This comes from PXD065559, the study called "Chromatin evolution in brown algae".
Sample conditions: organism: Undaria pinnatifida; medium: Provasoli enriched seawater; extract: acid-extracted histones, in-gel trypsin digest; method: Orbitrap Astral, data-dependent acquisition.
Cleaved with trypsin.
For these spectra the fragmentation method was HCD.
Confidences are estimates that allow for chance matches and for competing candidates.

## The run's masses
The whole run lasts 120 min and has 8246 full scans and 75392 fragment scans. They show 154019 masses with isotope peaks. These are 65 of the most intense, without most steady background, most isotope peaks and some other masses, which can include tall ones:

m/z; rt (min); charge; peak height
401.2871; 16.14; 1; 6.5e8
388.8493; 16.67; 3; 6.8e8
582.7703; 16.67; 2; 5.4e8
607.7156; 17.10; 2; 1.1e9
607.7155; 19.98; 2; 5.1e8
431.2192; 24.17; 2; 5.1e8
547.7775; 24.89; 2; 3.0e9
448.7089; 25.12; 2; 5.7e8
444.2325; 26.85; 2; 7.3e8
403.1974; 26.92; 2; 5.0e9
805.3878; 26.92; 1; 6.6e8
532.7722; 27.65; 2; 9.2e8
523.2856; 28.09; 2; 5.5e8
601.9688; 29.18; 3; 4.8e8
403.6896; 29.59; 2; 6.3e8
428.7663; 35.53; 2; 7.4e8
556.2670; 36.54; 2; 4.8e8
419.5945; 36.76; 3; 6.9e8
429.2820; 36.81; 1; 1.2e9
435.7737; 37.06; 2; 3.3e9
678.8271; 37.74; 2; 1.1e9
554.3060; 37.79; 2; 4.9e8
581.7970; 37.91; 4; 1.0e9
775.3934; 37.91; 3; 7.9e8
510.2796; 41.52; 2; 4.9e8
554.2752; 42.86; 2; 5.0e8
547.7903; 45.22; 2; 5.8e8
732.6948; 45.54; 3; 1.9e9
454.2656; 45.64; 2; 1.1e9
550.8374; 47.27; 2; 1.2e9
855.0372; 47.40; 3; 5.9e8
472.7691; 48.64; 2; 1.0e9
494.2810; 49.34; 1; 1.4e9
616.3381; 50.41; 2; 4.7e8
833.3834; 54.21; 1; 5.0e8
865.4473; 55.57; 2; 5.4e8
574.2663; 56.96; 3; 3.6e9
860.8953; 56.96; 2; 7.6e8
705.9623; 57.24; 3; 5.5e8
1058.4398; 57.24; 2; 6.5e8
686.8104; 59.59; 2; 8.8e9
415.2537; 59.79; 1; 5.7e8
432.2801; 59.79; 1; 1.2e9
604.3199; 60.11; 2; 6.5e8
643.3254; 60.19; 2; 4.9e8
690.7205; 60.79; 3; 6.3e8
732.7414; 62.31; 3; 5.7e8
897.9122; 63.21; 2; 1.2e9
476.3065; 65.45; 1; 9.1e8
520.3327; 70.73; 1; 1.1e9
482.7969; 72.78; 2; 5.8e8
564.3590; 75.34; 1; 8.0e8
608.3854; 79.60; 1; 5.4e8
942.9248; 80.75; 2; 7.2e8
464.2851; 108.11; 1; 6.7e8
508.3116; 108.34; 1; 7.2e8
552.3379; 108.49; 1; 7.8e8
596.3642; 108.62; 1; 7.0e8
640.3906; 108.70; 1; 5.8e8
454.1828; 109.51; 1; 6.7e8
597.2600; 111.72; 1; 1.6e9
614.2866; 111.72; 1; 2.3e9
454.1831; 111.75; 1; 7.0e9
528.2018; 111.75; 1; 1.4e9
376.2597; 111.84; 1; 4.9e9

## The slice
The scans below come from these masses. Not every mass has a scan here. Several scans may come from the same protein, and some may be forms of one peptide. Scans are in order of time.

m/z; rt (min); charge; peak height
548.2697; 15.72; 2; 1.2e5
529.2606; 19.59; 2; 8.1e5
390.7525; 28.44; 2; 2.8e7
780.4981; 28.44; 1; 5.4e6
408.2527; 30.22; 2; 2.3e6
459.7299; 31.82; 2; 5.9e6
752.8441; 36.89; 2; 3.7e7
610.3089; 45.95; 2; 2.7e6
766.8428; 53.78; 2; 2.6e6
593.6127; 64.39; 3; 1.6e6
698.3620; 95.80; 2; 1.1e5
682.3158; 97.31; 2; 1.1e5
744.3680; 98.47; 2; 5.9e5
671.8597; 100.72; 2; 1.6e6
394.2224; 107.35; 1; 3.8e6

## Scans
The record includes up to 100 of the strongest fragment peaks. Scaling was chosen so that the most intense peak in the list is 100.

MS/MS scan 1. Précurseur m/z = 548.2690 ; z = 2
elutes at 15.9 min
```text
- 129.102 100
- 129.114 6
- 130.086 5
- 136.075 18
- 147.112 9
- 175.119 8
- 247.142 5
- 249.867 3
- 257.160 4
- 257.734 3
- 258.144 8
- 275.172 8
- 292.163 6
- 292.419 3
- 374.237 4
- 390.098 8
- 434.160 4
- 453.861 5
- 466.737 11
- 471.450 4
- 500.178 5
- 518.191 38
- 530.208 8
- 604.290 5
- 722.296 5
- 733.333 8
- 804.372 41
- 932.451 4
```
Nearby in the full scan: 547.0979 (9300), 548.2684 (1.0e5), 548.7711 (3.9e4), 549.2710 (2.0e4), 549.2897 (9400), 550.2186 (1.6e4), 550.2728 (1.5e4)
Best hit: YKAEDDVQK
Confidence in the match: 99%
Could also be: none found
Identified fragments: 147.112 is y1 | 275.172 is y2 | 374.237 is y3 | 604.290 is y5 | 733.333 is y6 | 804.372 is y7 | 932.451 is y8 | 466.737 is y8^2+ | 292.163 is b2 | 722.296 is b6 | 129.102 is y1-H2O | 130.086 is y1-NH3 | 257.160 is y2-H2O | 258.144 is y2-NH3 | 136.075 is imm(Y)

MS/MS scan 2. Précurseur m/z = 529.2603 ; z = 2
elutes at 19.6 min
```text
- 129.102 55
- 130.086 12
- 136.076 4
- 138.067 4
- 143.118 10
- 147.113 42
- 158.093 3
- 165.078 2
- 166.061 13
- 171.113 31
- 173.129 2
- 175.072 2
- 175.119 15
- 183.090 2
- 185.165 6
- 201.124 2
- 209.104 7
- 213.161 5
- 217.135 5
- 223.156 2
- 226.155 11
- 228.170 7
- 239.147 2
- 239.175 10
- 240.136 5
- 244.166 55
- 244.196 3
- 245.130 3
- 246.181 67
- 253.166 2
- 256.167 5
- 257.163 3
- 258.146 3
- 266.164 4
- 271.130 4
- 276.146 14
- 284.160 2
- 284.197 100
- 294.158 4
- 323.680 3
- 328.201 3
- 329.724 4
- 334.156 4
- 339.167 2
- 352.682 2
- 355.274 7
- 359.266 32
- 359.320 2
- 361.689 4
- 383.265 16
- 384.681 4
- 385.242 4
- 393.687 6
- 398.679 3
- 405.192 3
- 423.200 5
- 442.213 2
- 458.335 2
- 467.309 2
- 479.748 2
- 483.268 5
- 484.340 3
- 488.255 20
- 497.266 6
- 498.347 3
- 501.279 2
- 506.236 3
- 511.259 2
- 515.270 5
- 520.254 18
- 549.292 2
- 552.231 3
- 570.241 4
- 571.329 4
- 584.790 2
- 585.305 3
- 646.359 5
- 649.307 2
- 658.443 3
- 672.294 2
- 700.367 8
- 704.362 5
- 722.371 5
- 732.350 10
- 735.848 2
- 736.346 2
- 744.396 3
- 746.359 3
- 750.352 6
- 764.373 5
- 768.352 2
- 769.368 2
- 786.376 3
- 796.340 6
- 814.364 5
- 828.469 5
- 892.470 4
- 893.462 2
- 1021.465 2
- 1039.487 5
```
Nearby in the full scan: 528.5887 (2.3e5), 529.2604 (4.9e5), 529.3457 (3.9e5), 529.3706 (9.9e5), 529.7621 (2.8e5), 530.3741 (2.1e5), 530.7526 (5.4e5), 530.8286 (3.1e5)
Best hit: (+27.99)-HKEM(+15.99)PFPK
Confidence in the match: 90%
Could also be: none found
Identified fragments: 147.113 is y1 | 244.166 is y2 | 764.373 is y6 | 892.470 is y7 | 166.061 is b1 | 294.158 is b2 | 423.200 is b3 | 570.241 is b4 | 814.364 is b6 | 129.102 is y1-H2O | 130.086 is y1-NH3 | 226.155 is y2-H2O | 571.329 is y5-CH4SO | 700.367 is y6-CH4SO | 746.359 is y6-H2O | 828.469 is y7-CH4SO | 276.146 is b2-H2O | 405.192 is b3-H2O | 506.236 is b4-CH4SO | 552.231 is b4-H2O | 796.340 is b6-H2O | 398.679 is b6-H2O^2+ | 138.067 is a1 | 266.164 is a2 | 497.266 is prec-CH4SO^2+ | 520.254 is prec-H2O^2+

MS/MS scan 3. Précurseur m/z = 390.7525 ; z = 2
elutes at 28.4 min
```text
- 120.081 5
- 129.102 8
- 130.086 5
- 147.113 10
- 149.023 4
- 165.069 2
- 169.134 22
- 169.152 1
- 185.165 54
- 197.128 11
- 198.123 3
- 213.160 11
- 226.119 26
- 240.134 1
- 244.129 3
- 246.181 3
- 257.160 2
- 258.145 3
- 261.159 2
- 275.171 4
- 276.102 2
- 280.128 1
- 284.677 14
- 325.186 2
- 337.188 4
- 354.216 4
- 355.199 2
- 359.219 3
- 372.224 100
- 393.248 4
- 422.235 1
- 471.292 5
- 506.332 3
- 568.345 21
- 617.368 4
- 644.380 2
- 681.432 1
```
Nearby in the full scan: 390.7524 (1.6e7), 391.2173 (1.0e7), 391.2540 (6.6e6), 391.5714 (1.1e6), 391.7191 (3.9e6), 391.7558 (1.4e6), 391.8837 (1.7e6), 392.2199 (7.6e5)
Best hit: VLPVPQK
Confidence in the match: 99%
Could also be: none found
Identified fragments: 147.113 is y1 | 275.171 is y2 | 372.224 is y3 | 471.292 is y4 | 568.345 is y5 | 284.677 is y5^2+ | 681.432 is y6 | 213.160 is b2 | 506.332 is b5 | 129.102 is y1-H2O | 130.086 is y1-NH3 | 257.160 is y2-H2O | 258.145 is y2-NH3 | 354.216 is y3-H2O | 355.199 is y3-NH3 | 617.368 is b6-NH3 | 185.165 is a2 | 169.134 is int. PV-CO | 197.128 is int. PV | 198.123 is int. PQ-CO | 226.119 is int. PQ | 325.186 is int. VPQ

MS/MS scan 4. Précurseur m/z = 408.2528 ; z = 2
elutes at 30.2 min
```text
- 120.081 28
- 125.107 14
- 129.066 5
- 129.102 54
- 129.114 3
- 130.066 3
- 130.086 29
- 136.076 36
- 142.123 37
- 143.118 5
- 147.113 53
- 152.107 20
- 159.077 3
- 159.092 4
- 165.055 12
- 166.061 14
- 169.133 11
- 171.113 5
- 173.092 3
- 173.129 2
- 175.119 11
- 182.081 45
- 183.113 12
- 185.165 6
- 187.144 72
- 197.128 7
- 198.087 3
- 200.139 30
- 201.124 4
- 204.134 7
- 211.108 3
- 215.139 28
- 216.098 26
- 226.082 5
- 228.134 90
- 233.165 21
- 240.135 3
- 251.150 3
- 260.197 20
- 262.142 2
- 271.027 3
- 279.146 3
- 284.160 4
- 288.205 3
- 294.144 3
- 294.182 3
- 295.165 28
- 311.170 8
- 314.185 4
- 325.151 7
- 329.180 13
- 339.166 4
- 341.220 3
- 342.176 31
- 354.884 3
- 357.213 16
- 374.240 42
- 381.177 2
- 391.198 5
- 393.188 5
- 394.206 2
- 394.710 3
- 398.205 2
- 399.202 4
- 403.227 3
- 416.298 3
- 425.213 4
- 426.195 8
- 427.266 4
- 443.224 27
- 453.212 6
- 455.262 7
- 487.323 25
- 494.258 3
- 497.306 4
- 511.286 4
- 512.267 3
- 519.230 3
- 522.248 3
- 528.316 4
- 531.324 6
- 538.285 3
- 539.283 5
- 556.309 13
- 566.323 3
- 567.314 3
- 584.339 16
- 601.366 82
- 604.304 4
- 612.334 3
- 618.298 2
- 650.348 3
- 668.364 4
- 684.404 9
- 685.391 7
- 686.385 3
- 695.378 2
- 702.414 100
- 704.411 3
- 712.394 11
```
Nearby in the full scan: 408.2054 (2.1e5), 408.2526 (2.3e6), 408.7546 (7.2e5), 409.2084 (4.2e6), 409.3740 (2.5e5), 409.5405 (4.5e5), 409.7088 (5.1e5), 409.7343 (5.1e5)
Best hit: LTNLNIK
Confidence in the match: 99%
Could also be: none found
Identified fragments: 147.113 is y1 | 260.197 is y2 | 374.240 is y3 | 487.323 is y4 | 601.366 is y5 | 702.414 is y6 | 215.139 is b2 | 329.180 is b3 | 556.309 is b5 | 129.102 is y1-H2O | 130.086 is y1-NH3 | 357.213 is y3-NH3 | 584.339 is y5-NH3 | 684.404 is y6-H2O | 685.391 is y6-NH3 | 197.128 is b2-H2O | 311.170 is b3-H2O | 539.283 is b5-NH3 | 187.144 is a2 | 528.316 is a5 | 198.087 is int. TN-H2O | 200.139 is int. NL-CO | 216.098 is int. TN | 228.134 is int. NL | 341.220 is int. LNI | 342.176 is int. NLN | 443.224 is int. TNLN | 455.262 is int. NLNI

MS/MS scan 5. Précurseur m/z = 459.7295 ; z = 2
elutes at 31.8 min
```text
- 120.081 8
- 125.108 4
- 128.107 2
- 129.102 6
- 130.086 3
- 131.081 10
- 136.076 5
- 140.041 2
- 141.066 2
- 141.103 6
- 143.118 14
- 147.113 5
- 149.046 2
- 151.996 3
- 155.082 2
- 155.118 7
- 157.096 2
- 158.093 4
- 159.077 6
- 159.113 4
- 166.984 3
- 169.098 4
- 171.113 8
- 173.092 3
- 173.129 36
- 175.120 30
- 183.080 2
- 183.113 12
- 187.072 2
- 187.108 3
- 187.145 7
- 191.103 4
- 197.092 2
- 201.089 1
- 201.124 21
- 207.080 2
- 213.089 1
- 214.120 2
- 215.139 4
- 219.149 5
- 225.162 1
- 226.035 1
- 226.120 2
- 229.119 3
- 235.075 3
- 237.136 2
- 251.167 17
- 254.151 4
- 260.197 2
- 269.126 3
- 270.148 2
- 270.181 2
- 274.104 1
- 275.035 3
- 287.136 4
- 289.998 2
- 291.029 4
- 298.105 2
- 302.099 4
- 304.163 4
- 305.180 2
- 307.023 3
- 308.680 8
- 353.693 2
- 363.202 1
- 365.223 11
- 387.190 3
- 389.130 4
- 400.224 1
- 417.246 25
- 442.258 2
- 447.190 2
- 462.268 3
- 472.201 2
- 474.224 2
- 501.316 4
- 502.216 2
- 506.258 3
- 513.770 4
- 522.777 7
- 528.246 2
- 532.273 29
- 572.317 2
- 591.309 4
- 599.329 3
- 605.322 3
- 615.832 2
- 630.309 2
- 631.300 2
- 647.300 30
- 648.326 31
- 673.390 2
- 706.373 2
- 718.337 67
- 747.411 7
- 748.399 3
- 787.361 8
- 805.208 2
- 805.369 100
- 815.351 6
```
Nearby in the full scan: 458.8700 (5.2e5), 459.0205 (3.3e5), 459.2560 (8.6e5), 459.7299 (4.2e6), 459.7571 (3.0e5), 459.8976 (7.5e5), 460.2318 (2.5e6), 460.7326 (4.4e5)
Best hit: LSADDIER
Confidence in the match: 99%
Could also be: none found
Identified fragments: 175.120 is y1 | 304.163 is y2 | 417.246 is y3 | 532.273 is y4 | 647.300 is y5 | 718.337 is y6 | 805.369 is y7 | 201.124 is b2 | 387.190 is b4 | 502.216 is b5 | 158.093 is y1-NH3 | 287.136 is y2-NH3 | 400.224 is y3-NH3 | 787.361 is y7-H2O | 183.113 is b2-H2O | 254.151 is b3-H2O | 173.129 is a2 | 131.081 is int. SA-CO | 141.066 is int. SA-H2O | 159.077 is int. SA | 187.072 is int. AD | 229.119 is int. DI | 274.104 is int. SAD | 302.099 is int. ADD | 389.130 is int. SADD

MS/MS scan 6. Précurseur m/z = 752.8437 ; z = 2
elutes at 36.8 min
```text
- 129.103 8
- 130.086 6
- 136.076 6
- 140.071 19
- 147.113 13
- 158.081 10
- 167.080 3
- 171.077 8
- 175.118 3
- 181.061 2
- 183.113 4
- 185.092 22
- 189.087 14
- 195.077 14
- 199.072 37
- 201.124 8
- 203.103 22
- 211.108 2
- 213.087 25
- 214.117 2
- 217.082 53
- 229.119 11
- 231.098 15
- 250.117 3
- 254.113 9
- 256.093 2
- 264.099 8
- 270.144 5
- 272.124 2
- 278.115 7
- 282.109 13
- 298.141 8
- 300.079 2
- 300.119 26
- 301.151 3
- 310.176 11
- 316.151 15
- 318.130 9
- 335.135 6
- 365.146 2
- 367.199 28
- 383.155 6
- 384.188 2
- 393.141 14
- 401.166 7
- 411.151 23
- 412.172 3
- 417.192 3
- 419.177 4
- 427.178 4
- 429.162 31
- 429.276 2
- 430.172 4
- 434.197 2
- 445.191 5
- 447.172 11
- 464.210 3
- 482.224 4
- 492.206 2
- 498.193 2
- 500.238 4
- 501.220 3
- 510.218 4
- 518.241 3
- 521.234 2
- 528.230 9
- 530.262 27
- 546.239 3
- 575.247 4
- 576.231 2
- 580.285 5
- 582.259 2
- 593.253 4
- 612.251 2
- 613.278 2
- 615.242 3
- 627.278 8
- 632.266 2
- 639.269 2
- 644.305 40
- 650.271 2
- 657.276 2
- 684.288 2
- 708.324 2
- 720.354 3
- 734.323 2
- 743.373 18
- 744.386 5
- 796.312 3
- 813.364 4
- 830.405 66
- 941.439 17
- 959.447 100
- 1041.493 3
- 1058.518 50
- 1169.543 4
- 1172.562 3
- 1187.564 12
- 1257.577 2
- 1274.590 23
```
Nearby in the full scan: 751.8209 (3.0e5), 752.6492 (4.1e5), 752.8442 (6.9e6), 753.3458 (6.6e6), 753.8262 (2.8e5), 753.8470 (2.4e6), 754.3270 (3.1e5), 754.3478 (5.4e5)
Best hit: ETSEVESVNYGYK
Confidence in the match: 99%
Could also be: none found
Identified fragments: 147.113 is y1 | 310.176 is y2 | 367.199 is y3 | 530.262 is y4 | 644.305 is y5 | 743.373 is y6 | 830.405 is y7 | 959.447 is y8 | 1058.518 is y9 | 1187.564 is y10 | 1274.590 is y11 | 231.098 is b2 | 318.130 is b3 | 447.172 is b4 | 546.239 is b5 | 129.103 is y1-H2O | 130.086 is y1-NH3 | 627.278 is y5-NH3 | 941.439 is y8-H2O | 1041.493 is y9-NH3 | 1169.543 is y10-H2O | 213.087 is b2-H2O | 300.119 is b3-H2O | 429.162 is b4-H2O | 528.230 is b5-H2O | 657.276 is b6-H2O | 203.103 is a2 | 419.177 is a4 | 171.077 is int. TS-H2O | 189.087 is int. TS | 199.072 is int. SE-H2O | 201.124 is int. EV-CO | 211.108 is int. EV-H2O | 214.117 is int. VN | 217.082 is int. SE | 229.119 is int. EV | 250.117 is int. NY-CO | 278.115 is int. NY | 298.141 is int. SEV-H2O | 301.151 is int. SVN | 316.151 is int. SEV | 335.135 is int. NYG | 445.191 is int. SEVE | 136.076 is imm(Y)

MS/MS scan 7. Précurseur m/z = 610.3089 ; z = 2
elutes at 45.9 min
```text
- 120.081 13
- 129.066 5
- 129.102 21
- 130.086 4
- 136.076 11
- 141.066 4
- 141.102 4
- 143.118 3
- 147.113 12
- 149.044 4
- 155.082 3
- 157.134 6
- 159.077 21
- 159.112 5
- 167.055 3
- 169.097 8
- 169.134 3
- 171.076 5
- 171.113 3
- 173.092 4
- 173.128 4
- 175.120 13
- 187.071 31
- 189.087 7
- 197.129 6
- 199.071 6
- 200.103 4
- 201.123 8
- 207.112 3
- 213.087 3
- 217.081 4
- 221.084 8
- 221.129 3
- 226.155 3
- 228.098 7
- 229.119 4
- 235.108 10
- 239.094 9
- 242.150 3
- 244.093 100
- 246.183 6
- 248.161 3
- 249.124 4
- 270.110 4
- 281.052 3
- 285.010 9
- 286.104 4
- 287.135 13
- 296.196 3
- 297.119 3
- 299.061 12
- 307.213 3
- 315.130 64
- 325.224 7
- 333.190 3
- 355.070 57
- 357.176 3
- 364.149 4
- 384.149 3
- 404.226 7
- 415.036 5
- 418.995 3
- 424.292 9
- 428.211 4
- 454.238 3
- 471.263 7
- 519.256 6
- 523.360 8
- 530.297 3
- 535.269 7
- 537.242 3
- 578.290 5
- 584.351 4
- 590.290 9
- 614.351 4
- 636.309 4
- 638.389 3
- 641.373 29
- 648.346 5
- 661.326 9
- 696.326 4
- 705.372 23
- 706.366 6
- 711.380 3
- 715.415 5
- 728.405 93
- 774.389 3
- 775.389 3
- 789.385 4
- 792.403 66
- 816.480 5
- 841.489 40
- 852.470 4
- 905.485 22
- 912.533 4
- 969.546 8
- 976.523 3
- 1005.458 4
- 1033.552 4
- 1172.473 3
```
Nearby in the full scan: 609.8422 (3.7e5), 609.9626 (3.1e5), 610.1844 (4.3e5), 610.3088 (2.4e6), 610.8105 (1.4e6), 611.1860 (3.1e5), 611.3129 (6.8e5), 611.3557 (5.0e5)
Best hit: DAGAISGLNVM(+15.99)R
Confidence in the match: 99%
Could also be: none found
Identified fragments: 175.120 is y1 | 535.269 is y4 | 648.346 is y5 | 705.372 is y6 | 792.403 is y7 | 905.485 is y8 | 976.523 is y9 | 1033.552 is y10 | 187.071 is b2 | 244.093 is b3 | 315.130 is b4 | 428.211 is b5 | 584.351 is y5-CH4SO | 641.373 is y6-CH4SO | 728.405 is y7-CH4SO | 774.389 is y7-H2O | 841.489 is y8-CH4SO | 969.546 is y10-CH4SO | 297.119 is b4-H2O | 159.077 is a2 | 287.135 is a4 | 200.103 is int. AGA | 242.150 is int. GAI

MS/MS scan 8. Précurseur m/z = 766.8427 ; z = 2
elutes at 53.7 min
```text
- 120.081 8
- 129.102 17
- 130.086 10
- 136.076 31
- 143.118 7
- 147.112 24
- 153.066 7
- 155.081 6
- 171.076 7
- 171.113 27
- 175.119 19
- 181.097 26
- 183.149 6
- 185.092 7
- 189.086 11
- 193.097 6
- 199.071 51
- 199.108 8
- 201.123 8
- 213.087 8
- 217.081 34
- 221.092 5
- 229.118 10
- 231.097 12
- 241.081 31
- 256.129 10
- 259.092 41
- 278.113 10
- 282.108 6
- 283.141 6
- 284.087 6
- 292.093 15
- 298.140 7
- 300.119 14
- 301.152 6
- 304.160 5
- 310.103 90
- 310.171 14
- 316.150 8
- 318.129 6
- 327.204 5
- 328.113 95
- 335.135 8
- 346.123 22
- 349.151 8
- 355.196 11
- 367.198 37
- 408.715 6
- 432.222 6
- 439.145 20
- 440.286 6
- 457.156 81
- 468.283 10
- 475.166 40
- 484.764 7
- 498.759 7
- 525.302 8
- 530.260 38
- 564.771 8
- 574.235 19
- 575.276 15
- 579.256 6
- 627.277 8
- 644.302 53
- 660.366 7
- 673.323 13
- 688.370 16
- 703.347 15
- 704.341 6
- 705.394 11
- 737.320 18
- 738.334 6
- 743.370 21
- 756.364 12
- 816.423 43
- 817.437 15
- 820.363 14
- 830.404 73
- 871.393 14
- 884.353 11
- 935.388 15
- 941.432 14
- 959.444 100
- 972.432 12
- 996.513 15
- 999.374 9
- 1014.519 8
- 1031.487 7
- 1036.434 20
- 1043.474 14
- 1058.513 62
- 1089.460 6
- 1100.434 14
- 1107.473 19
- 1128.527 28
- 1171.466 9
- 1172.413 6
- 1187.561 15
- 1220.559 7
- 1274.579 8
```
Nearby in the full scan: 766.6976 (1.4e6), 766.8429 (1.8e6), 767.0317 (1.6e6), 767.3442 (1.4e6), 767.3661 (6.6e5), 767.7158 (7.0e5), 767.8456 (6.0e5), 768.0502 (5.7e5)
Compared with scan 6, this peptide measures about 28.00 Da heavier. Recurring here: scan 6's y4, y5, y6, y7, y8, y9, y10 and y11. Moved by the same mass: scan 6's b2 to 259.092, b3 to 346.123, b4 to 475.166, b5 to 574.235.
Best hit: (+27.99)-ETSEVESVNYGYK
Confidence in the match: 90%
Could also be: none found
Identified fragments: 147.112 is y1 | 367.198 is y3 | 530.260 is y4 | 644.302 is y5 | 743.370 is y6 | 830.404 is y7 | 959.444 is y8 | 1058.513 is y9 | 1187.561 is y10 | 1274.579 is y11 | 259.092 is b2 | 346.123 is b3 | 475.166 is b4 | 574.235 is b5 | 129.102 is y1-H2O | 130.086 is y1-NH3 | 627.277 is y5-NH3 | 941.432 is y8-H2O | 241.081 is b2-H2O | 328.113 is b3-H2O | 457.156 is b4-H2O | 231.097 is a2 | 318.129 is a3 | 171.076 is int. TS-H2O | 189.086 is int. TS | 193.097 is int. YG-CO | 199.071 is int. SE-H2O | 201.123 is int. EV-CO | 217.081 is int. SE | 221.092 is int. YG | 229.118 is int. EV | 278.113 is int. NY | 283.141 is int. SVN-H2O | 298.140 is int. SEV-H2O | 301.152 is int. SVN | 316.150 is int. SEV | 335.135 is int. NYG | 136.076 is imm(Y)

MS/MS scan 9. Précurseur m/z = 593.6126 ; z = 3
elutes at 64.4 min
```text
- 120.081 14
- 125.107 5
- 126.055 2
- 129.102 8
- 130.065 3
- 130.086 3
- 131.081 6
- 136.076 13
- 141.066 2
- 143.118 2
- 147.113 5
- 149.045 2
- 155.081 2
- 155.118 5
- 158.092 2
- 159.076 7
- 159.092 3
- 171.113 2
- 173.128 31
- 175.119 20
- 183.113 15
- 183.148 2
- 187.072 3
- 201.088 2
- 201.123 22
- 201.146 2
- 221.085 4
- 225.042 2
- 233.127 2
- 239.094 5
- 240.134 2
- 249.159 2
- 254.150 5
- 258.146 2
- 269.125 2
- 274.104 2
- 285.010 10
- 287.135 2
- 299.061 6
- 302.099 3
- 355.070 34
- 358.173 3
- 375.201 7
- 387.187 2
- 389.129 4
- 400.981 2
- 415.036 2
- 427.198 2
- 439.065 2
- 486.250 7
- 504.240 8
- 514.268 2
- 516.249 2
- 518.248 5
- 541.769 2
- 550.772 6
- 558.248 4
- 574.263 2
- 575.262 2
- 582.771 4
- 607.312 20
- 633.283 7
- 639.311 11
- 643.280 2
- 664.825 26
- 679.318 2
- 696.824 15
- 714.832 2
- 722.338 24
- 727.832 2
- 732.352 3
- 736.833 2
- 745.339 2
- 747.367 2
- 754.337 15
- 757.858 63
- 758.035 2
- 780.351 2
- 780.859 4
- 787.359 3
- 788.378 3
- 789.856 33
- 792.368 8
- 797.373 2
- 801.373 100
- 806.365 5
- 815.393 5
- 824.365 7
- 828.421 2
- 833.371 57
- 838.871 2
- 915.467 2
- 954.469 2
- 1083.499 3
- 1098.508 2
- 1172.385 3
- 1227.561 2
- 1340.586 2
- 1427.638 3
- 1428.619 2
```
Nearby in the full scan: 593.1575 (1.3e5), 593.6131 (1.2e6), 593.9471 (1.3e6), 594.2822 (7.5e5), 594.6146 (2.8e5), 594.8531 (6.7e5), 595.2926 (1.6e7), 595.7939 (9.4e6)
Relative to scan 5, the neutral mass is about 860.37 Da heavier. The peaks in common include that scan's b2, b4 and y1.
Best hit: LSADDIERM(+15.99)VEEAER
Confidence in the match: 99%
Could also be: none found
Identified fragments: 175.119 is y1 | 375.201 is y3 | 504.240 is y4 | 633.283 is y5 | 732.352 is y6 | 518.248 is y8^2+ | 582.771 is y9^2+ | 639.311 is y10^2+ | 696.824 is y11^2+ | 754.337 is y12^2+ | 789.856 is y13^2+ | 833.371 is y14^2+ | 201.123 is b2 | 387.187 is b4 | 158.092 is y1-NH3 | 287.135 is y2-NH3 | 358.173 is y3-NH3 | 815.393 is y7-CH4SO | 486.250 is y8-CH4SO^2+ | 550.772 is y9-CH4SO^2+ | 607.312 is y10-CH4SO^2+ | 664.825 is y11-CH4SO^2+ | 722.338 is y12-CH4SO^2+ | 745.339 is y12-H2O^2+ | 757.858 is y13-CH4SO^2+ | 780.859 is y13-H2O^2+ | 801.373 is y14-CH4SO^2+ | 824.365 is y14-H2O^2+ | 183.113 is b2-H2O | 254.150 is b3-H2O | 173.128 is a2 | 274.104 is int. SAD | 302.099 is int. ADD | 389.129 is int. SADD

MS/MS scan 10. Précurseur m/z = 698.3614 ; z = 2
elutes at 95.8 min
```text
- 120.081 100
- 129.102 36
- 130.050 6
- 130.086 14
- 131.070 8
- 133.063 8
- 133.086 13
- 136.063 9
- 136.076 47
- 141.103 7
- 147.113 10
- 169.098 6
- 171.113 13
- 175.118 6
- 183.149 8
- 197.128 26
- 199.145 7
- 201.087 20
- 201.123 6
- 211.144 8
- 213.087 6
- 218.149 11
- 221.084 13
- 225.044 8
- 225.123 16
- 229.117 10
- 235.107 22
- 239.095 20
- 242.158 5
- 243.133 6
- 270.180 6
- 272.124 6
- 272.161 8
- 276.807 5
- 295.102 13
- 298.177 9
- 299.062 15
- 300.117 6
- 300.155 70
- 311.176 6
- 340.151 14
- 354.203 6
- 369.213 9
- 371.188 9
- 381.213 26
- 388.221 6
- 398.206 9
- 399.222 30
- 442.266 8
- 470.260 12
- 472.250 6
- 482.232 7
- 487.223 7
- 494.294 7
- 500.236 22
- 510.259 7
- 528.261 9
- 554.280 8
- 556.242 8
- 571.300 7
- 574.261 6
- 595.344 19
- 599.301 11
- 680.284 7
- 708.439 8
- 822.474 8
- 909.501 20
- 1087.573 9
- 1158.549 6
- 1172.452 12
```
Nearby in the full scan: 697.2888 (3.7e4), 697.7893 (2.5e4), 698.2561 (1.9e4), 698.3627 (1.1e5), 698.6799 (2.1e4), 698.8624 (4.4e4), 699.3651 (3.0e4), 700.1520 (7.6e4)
Best hit: (-17.03)-QIDFSNITIYAK
Confidence in the match: 99%
Could also be: none found
Identified fragments: 147.113 is y1 | 218.149 is y2 | 381.213 is y3 | 494.294 is y4 | 595.344 is y5 | 708.439 is y6 | 822.474 is y7 | 909.501 is y8 | 225.123 is b2 | 340.151 is b3 | 487.223 is b4 | 574.261 is b5 | 129.102 is y1-H2O | 130.086 is y1-NH3 | 201.123 is y2-NH3 | 556.242 is b5-H2O | 197.128 is a2 | 442.266 is int. NITI | 120.081 is imm(F) | 136.076 is imm(Y)

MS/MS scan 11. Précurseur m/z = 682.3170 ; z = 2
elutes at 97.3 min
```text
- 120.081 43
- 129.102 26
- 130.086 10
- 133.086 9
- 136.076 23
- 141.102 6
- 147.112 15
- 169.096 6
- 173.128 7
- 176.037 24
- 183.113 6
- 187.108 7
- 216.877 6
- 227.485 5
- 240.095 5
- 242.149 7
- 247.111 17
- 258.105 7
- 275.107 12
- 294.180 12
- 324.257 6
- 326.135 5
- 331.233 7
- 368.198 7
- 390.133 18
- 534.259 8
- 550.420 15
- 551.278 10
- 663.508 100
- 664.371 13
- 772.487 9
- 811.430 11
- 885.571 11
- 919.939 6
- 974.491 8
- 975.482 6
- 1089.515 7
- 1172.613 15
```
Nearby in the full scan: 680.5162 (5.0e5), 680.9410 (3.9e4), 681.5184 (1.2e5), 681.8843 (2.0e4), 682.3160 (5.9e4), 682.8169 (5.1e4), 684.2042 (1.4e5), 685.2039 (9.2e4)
Best hit: (+27.99)-M(+15.99)VDYFLQEFK
Confidence in the match: 90%
Could also be: none found
Identified fragments: 147.112 is y1 | 294.180 is y2 | 551.278 is y4 | 664.371 is y5 | 811.430 is y6 | 974.491 is y7 | 1089.515 is y8 | 176.037 is b1 | 275.107 is b2 | 390.133 is b3 | 129.102 is y1-H2O | 130.086 is y1-NH3 | 534.259 is y4-NH3 | 326.135 is b3-CH4SO | 247.111 is a2 | 240.095 is int. QE-H2O | 242.149 is int. LQ | 258.105 is int. QE | 120.081 is imm(F) | 136.076 is imm(Y)

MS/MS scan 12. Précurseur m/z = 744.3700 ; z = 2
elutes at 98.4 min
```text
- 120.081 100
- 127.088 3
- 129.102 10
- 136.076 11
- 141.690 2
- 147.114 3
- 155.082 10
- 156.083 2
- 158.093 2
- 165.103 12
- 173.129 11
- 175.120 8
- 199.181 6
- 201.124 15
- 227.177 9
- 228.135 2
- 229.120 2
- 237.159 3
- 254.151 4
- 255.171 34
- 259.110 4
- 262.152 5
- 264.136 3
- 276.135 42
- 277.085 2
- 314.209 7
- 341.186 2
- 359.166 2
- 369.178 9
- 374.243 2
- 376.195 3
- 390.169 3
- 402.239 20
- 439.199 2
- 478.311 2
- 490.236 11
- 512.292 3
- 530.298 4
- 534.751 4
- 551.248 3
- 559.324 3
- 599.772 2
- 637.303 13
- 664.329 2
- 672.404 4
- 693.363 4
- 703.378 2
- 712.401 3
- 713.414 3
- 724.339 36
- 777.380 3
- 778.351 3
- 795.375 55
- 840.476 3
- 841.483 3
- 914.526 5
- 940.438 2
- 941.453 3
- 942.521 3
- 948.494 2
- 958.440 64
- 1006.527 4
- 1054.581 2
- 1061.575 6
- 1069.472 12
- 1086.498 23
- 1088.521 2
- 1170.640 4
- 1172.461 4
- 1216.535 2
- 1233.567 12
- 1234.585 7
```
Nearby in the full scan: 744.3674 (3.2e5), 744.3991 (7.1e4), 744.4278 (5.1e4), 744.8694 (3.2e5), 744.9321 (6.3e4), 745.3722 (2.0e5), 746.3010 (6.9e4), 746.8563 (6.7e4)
Best hit: (+27.99)-LIFQYASFNNSR
Confidence in the match: 85%
Could also be: none found
Identified fragments: 175.120 is y1 | 262.152 is y2 | 376.195 is y3 | 490.236 is y4 | 637.303 is y5 | 724.339 is y6 | 795.375 is y7 | 958.440 is y8 | 1086.498 is y9 | 1233.567 is y10 | 255.171 is b2 | 402.239 is b3 | 530.298 is b4 | 693.363 is b5 | 158.093 is y1-NH3 | 359.166 is y3-NH3 | 778.351 is y7-NH3 | 940.438 is y8-H2O | 1069.472 is y9-NH3 | 534.751 is y9-H2O^2+ | 1216.535 is y10-NH3 | 237.159 is b2-H2O | 512.292 is b4-H2O | 227.177 is a2 | 374.243 is a3 | 276.135 is int. FQ | 439.199 is int. FQY | 120.081 is imm(F) | 136.076 is imm(Y)

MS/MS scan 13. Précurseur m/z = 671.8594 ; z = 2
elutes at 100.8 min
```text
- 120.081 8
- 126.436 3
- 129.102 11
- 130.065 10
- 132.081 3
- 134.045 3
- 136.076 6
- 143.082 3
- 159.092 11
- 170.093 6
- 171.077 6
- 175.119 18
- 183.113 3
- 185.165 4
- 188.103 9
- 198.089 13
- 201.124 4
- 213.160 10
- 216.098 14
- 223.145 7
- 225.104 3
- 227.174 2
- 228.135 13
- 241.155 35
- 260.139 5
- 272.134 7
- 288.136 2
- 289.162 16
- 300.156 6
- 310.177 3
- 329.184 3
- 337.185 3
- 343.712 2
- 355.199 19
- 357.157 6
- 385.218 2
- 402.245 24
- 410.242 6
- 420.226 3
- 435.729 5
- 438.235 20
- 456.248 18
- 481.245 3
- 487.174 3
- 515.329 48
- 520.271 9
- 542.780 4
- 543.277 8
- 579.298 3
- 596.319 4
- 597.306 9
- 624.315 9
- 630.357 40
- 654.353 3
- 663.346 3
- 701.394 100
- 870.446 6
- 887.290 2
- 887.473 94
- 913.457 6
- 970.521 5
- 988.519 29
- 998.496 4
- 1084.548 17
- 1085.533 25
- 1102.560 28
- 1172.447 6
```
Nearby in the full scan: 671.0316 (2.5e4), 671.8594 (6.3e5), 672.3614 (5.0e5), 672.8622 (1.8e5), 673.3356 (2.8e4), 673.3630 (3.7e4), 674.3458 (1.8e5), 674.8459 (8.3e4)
Best hit: (+27.99)-VINTWADIINR
Confidence in the match: 90%
Could also be: none found
Identified fragments: 175.119 is y1 | 289.162 is y2 | 402.245 is y3 | 515.329 is y4 | 630.357 is y5 | 701.394 is y6 | 887.473 is y7 | 988.519 is y8 | 1102.560 is y9 | 241.155 is b2 | 355.199 is b3 | 456.248 is b4 | 272.134 is y2-NH3 | 385.218 is y3-NH3 | 870.446 is y7-NH3 | 435.729 is y7-NH3^2+ | 970.521 is y8-H2O | 1084.548 is y9-H2O | 1085.533 is y9-NH3 | 542.780 is y9-H2O^2+ | 543.277 is y9-NH3^2+ | 223.145 is b2-H2O | 337.185 is b3-H2O | 438.235 is b4-H2O | 624.315 is b5-H2O | 213.160 is a2 | 663.346 is prec-NH3^2+ | 188.103 is int. NT-CO | 198.089 is int. NT-H2O | 216.098 is int. NT | 227.174 is int. II | 228.135 is int. IN | 260.139 is int. TW-CO | 288.136 is int. TW | 300.156 is int. ADI | 329.184 is int. INT | 159.092 is imm(W)

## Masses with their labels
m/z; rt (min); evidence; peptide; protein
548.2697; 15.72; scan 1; YKAEDDVQK; Heat shock protein 70 (B6VD12)
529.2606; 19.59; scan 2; (+27.99)-HKEM(+15.99)PFPK; CSN2 of Bos taurus, a contaminant
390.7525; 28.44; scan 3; VLPVPQK; CSN2 of Bos taurus, a contaminant
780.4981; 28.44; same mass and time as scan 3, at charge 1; VLPVPQK; CSN2 of Bos taurus, a contaminant
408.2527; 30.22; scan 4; LTNLNIK; rps13
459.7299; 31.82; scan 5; LSADDIER; Heat shock protein 70 (B6VD12)
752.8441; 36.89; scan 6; ETSEVESVNYGYK; psbA
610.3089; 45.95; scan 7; DAGAISGLNVM(+15.99)R; Heat shock protein 70 (B6VD12)
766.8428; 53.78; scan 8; (+27.99)-ETSEVESVNYGYK; psbA
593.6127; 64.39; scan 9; LSADDIERM(+15.99)VEEAER; Heat shock protein 70 (B6VD12)
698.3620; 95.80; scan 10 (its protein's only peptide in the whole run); (-17.03)-QIDFSNITIYAK; rps1 (rests on one peptide)
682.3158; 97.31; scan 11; (+27.99)-M(+15.99)VDYFLQEFK; Heat shock protein 70 (B6VD12)
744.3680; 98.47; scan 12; (+27.99)-LIFQYASFNNSR; psbA
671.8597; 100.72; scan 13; (+27.99)-VINTWADIINR; psbA
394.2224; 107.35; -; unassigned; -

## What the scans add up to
- Scans 1, 5, 7, 9 and 11: 5 peptides of Heat shock protein 70 (B6VD12, Undaria pinnatifida). These scans cover residues 163-174, 239-248 and 513-536 of its 657 residues.
- Scans 2 and 3: 2 peptides of Beta-casein (CSN2, P02666, Bos taurus), a common contaminant. These scans cover residues 121-128 and 185-191 of its 224 residues.
- Scans 6, 8, 12 and 13: 3 peptides of Photosystem II protein D1 (psbA, A0A6B7IKS9, Scytosiphon promiscuus). These scans cover residues 226-238, 258-269 and 313-323 of its 360 residues.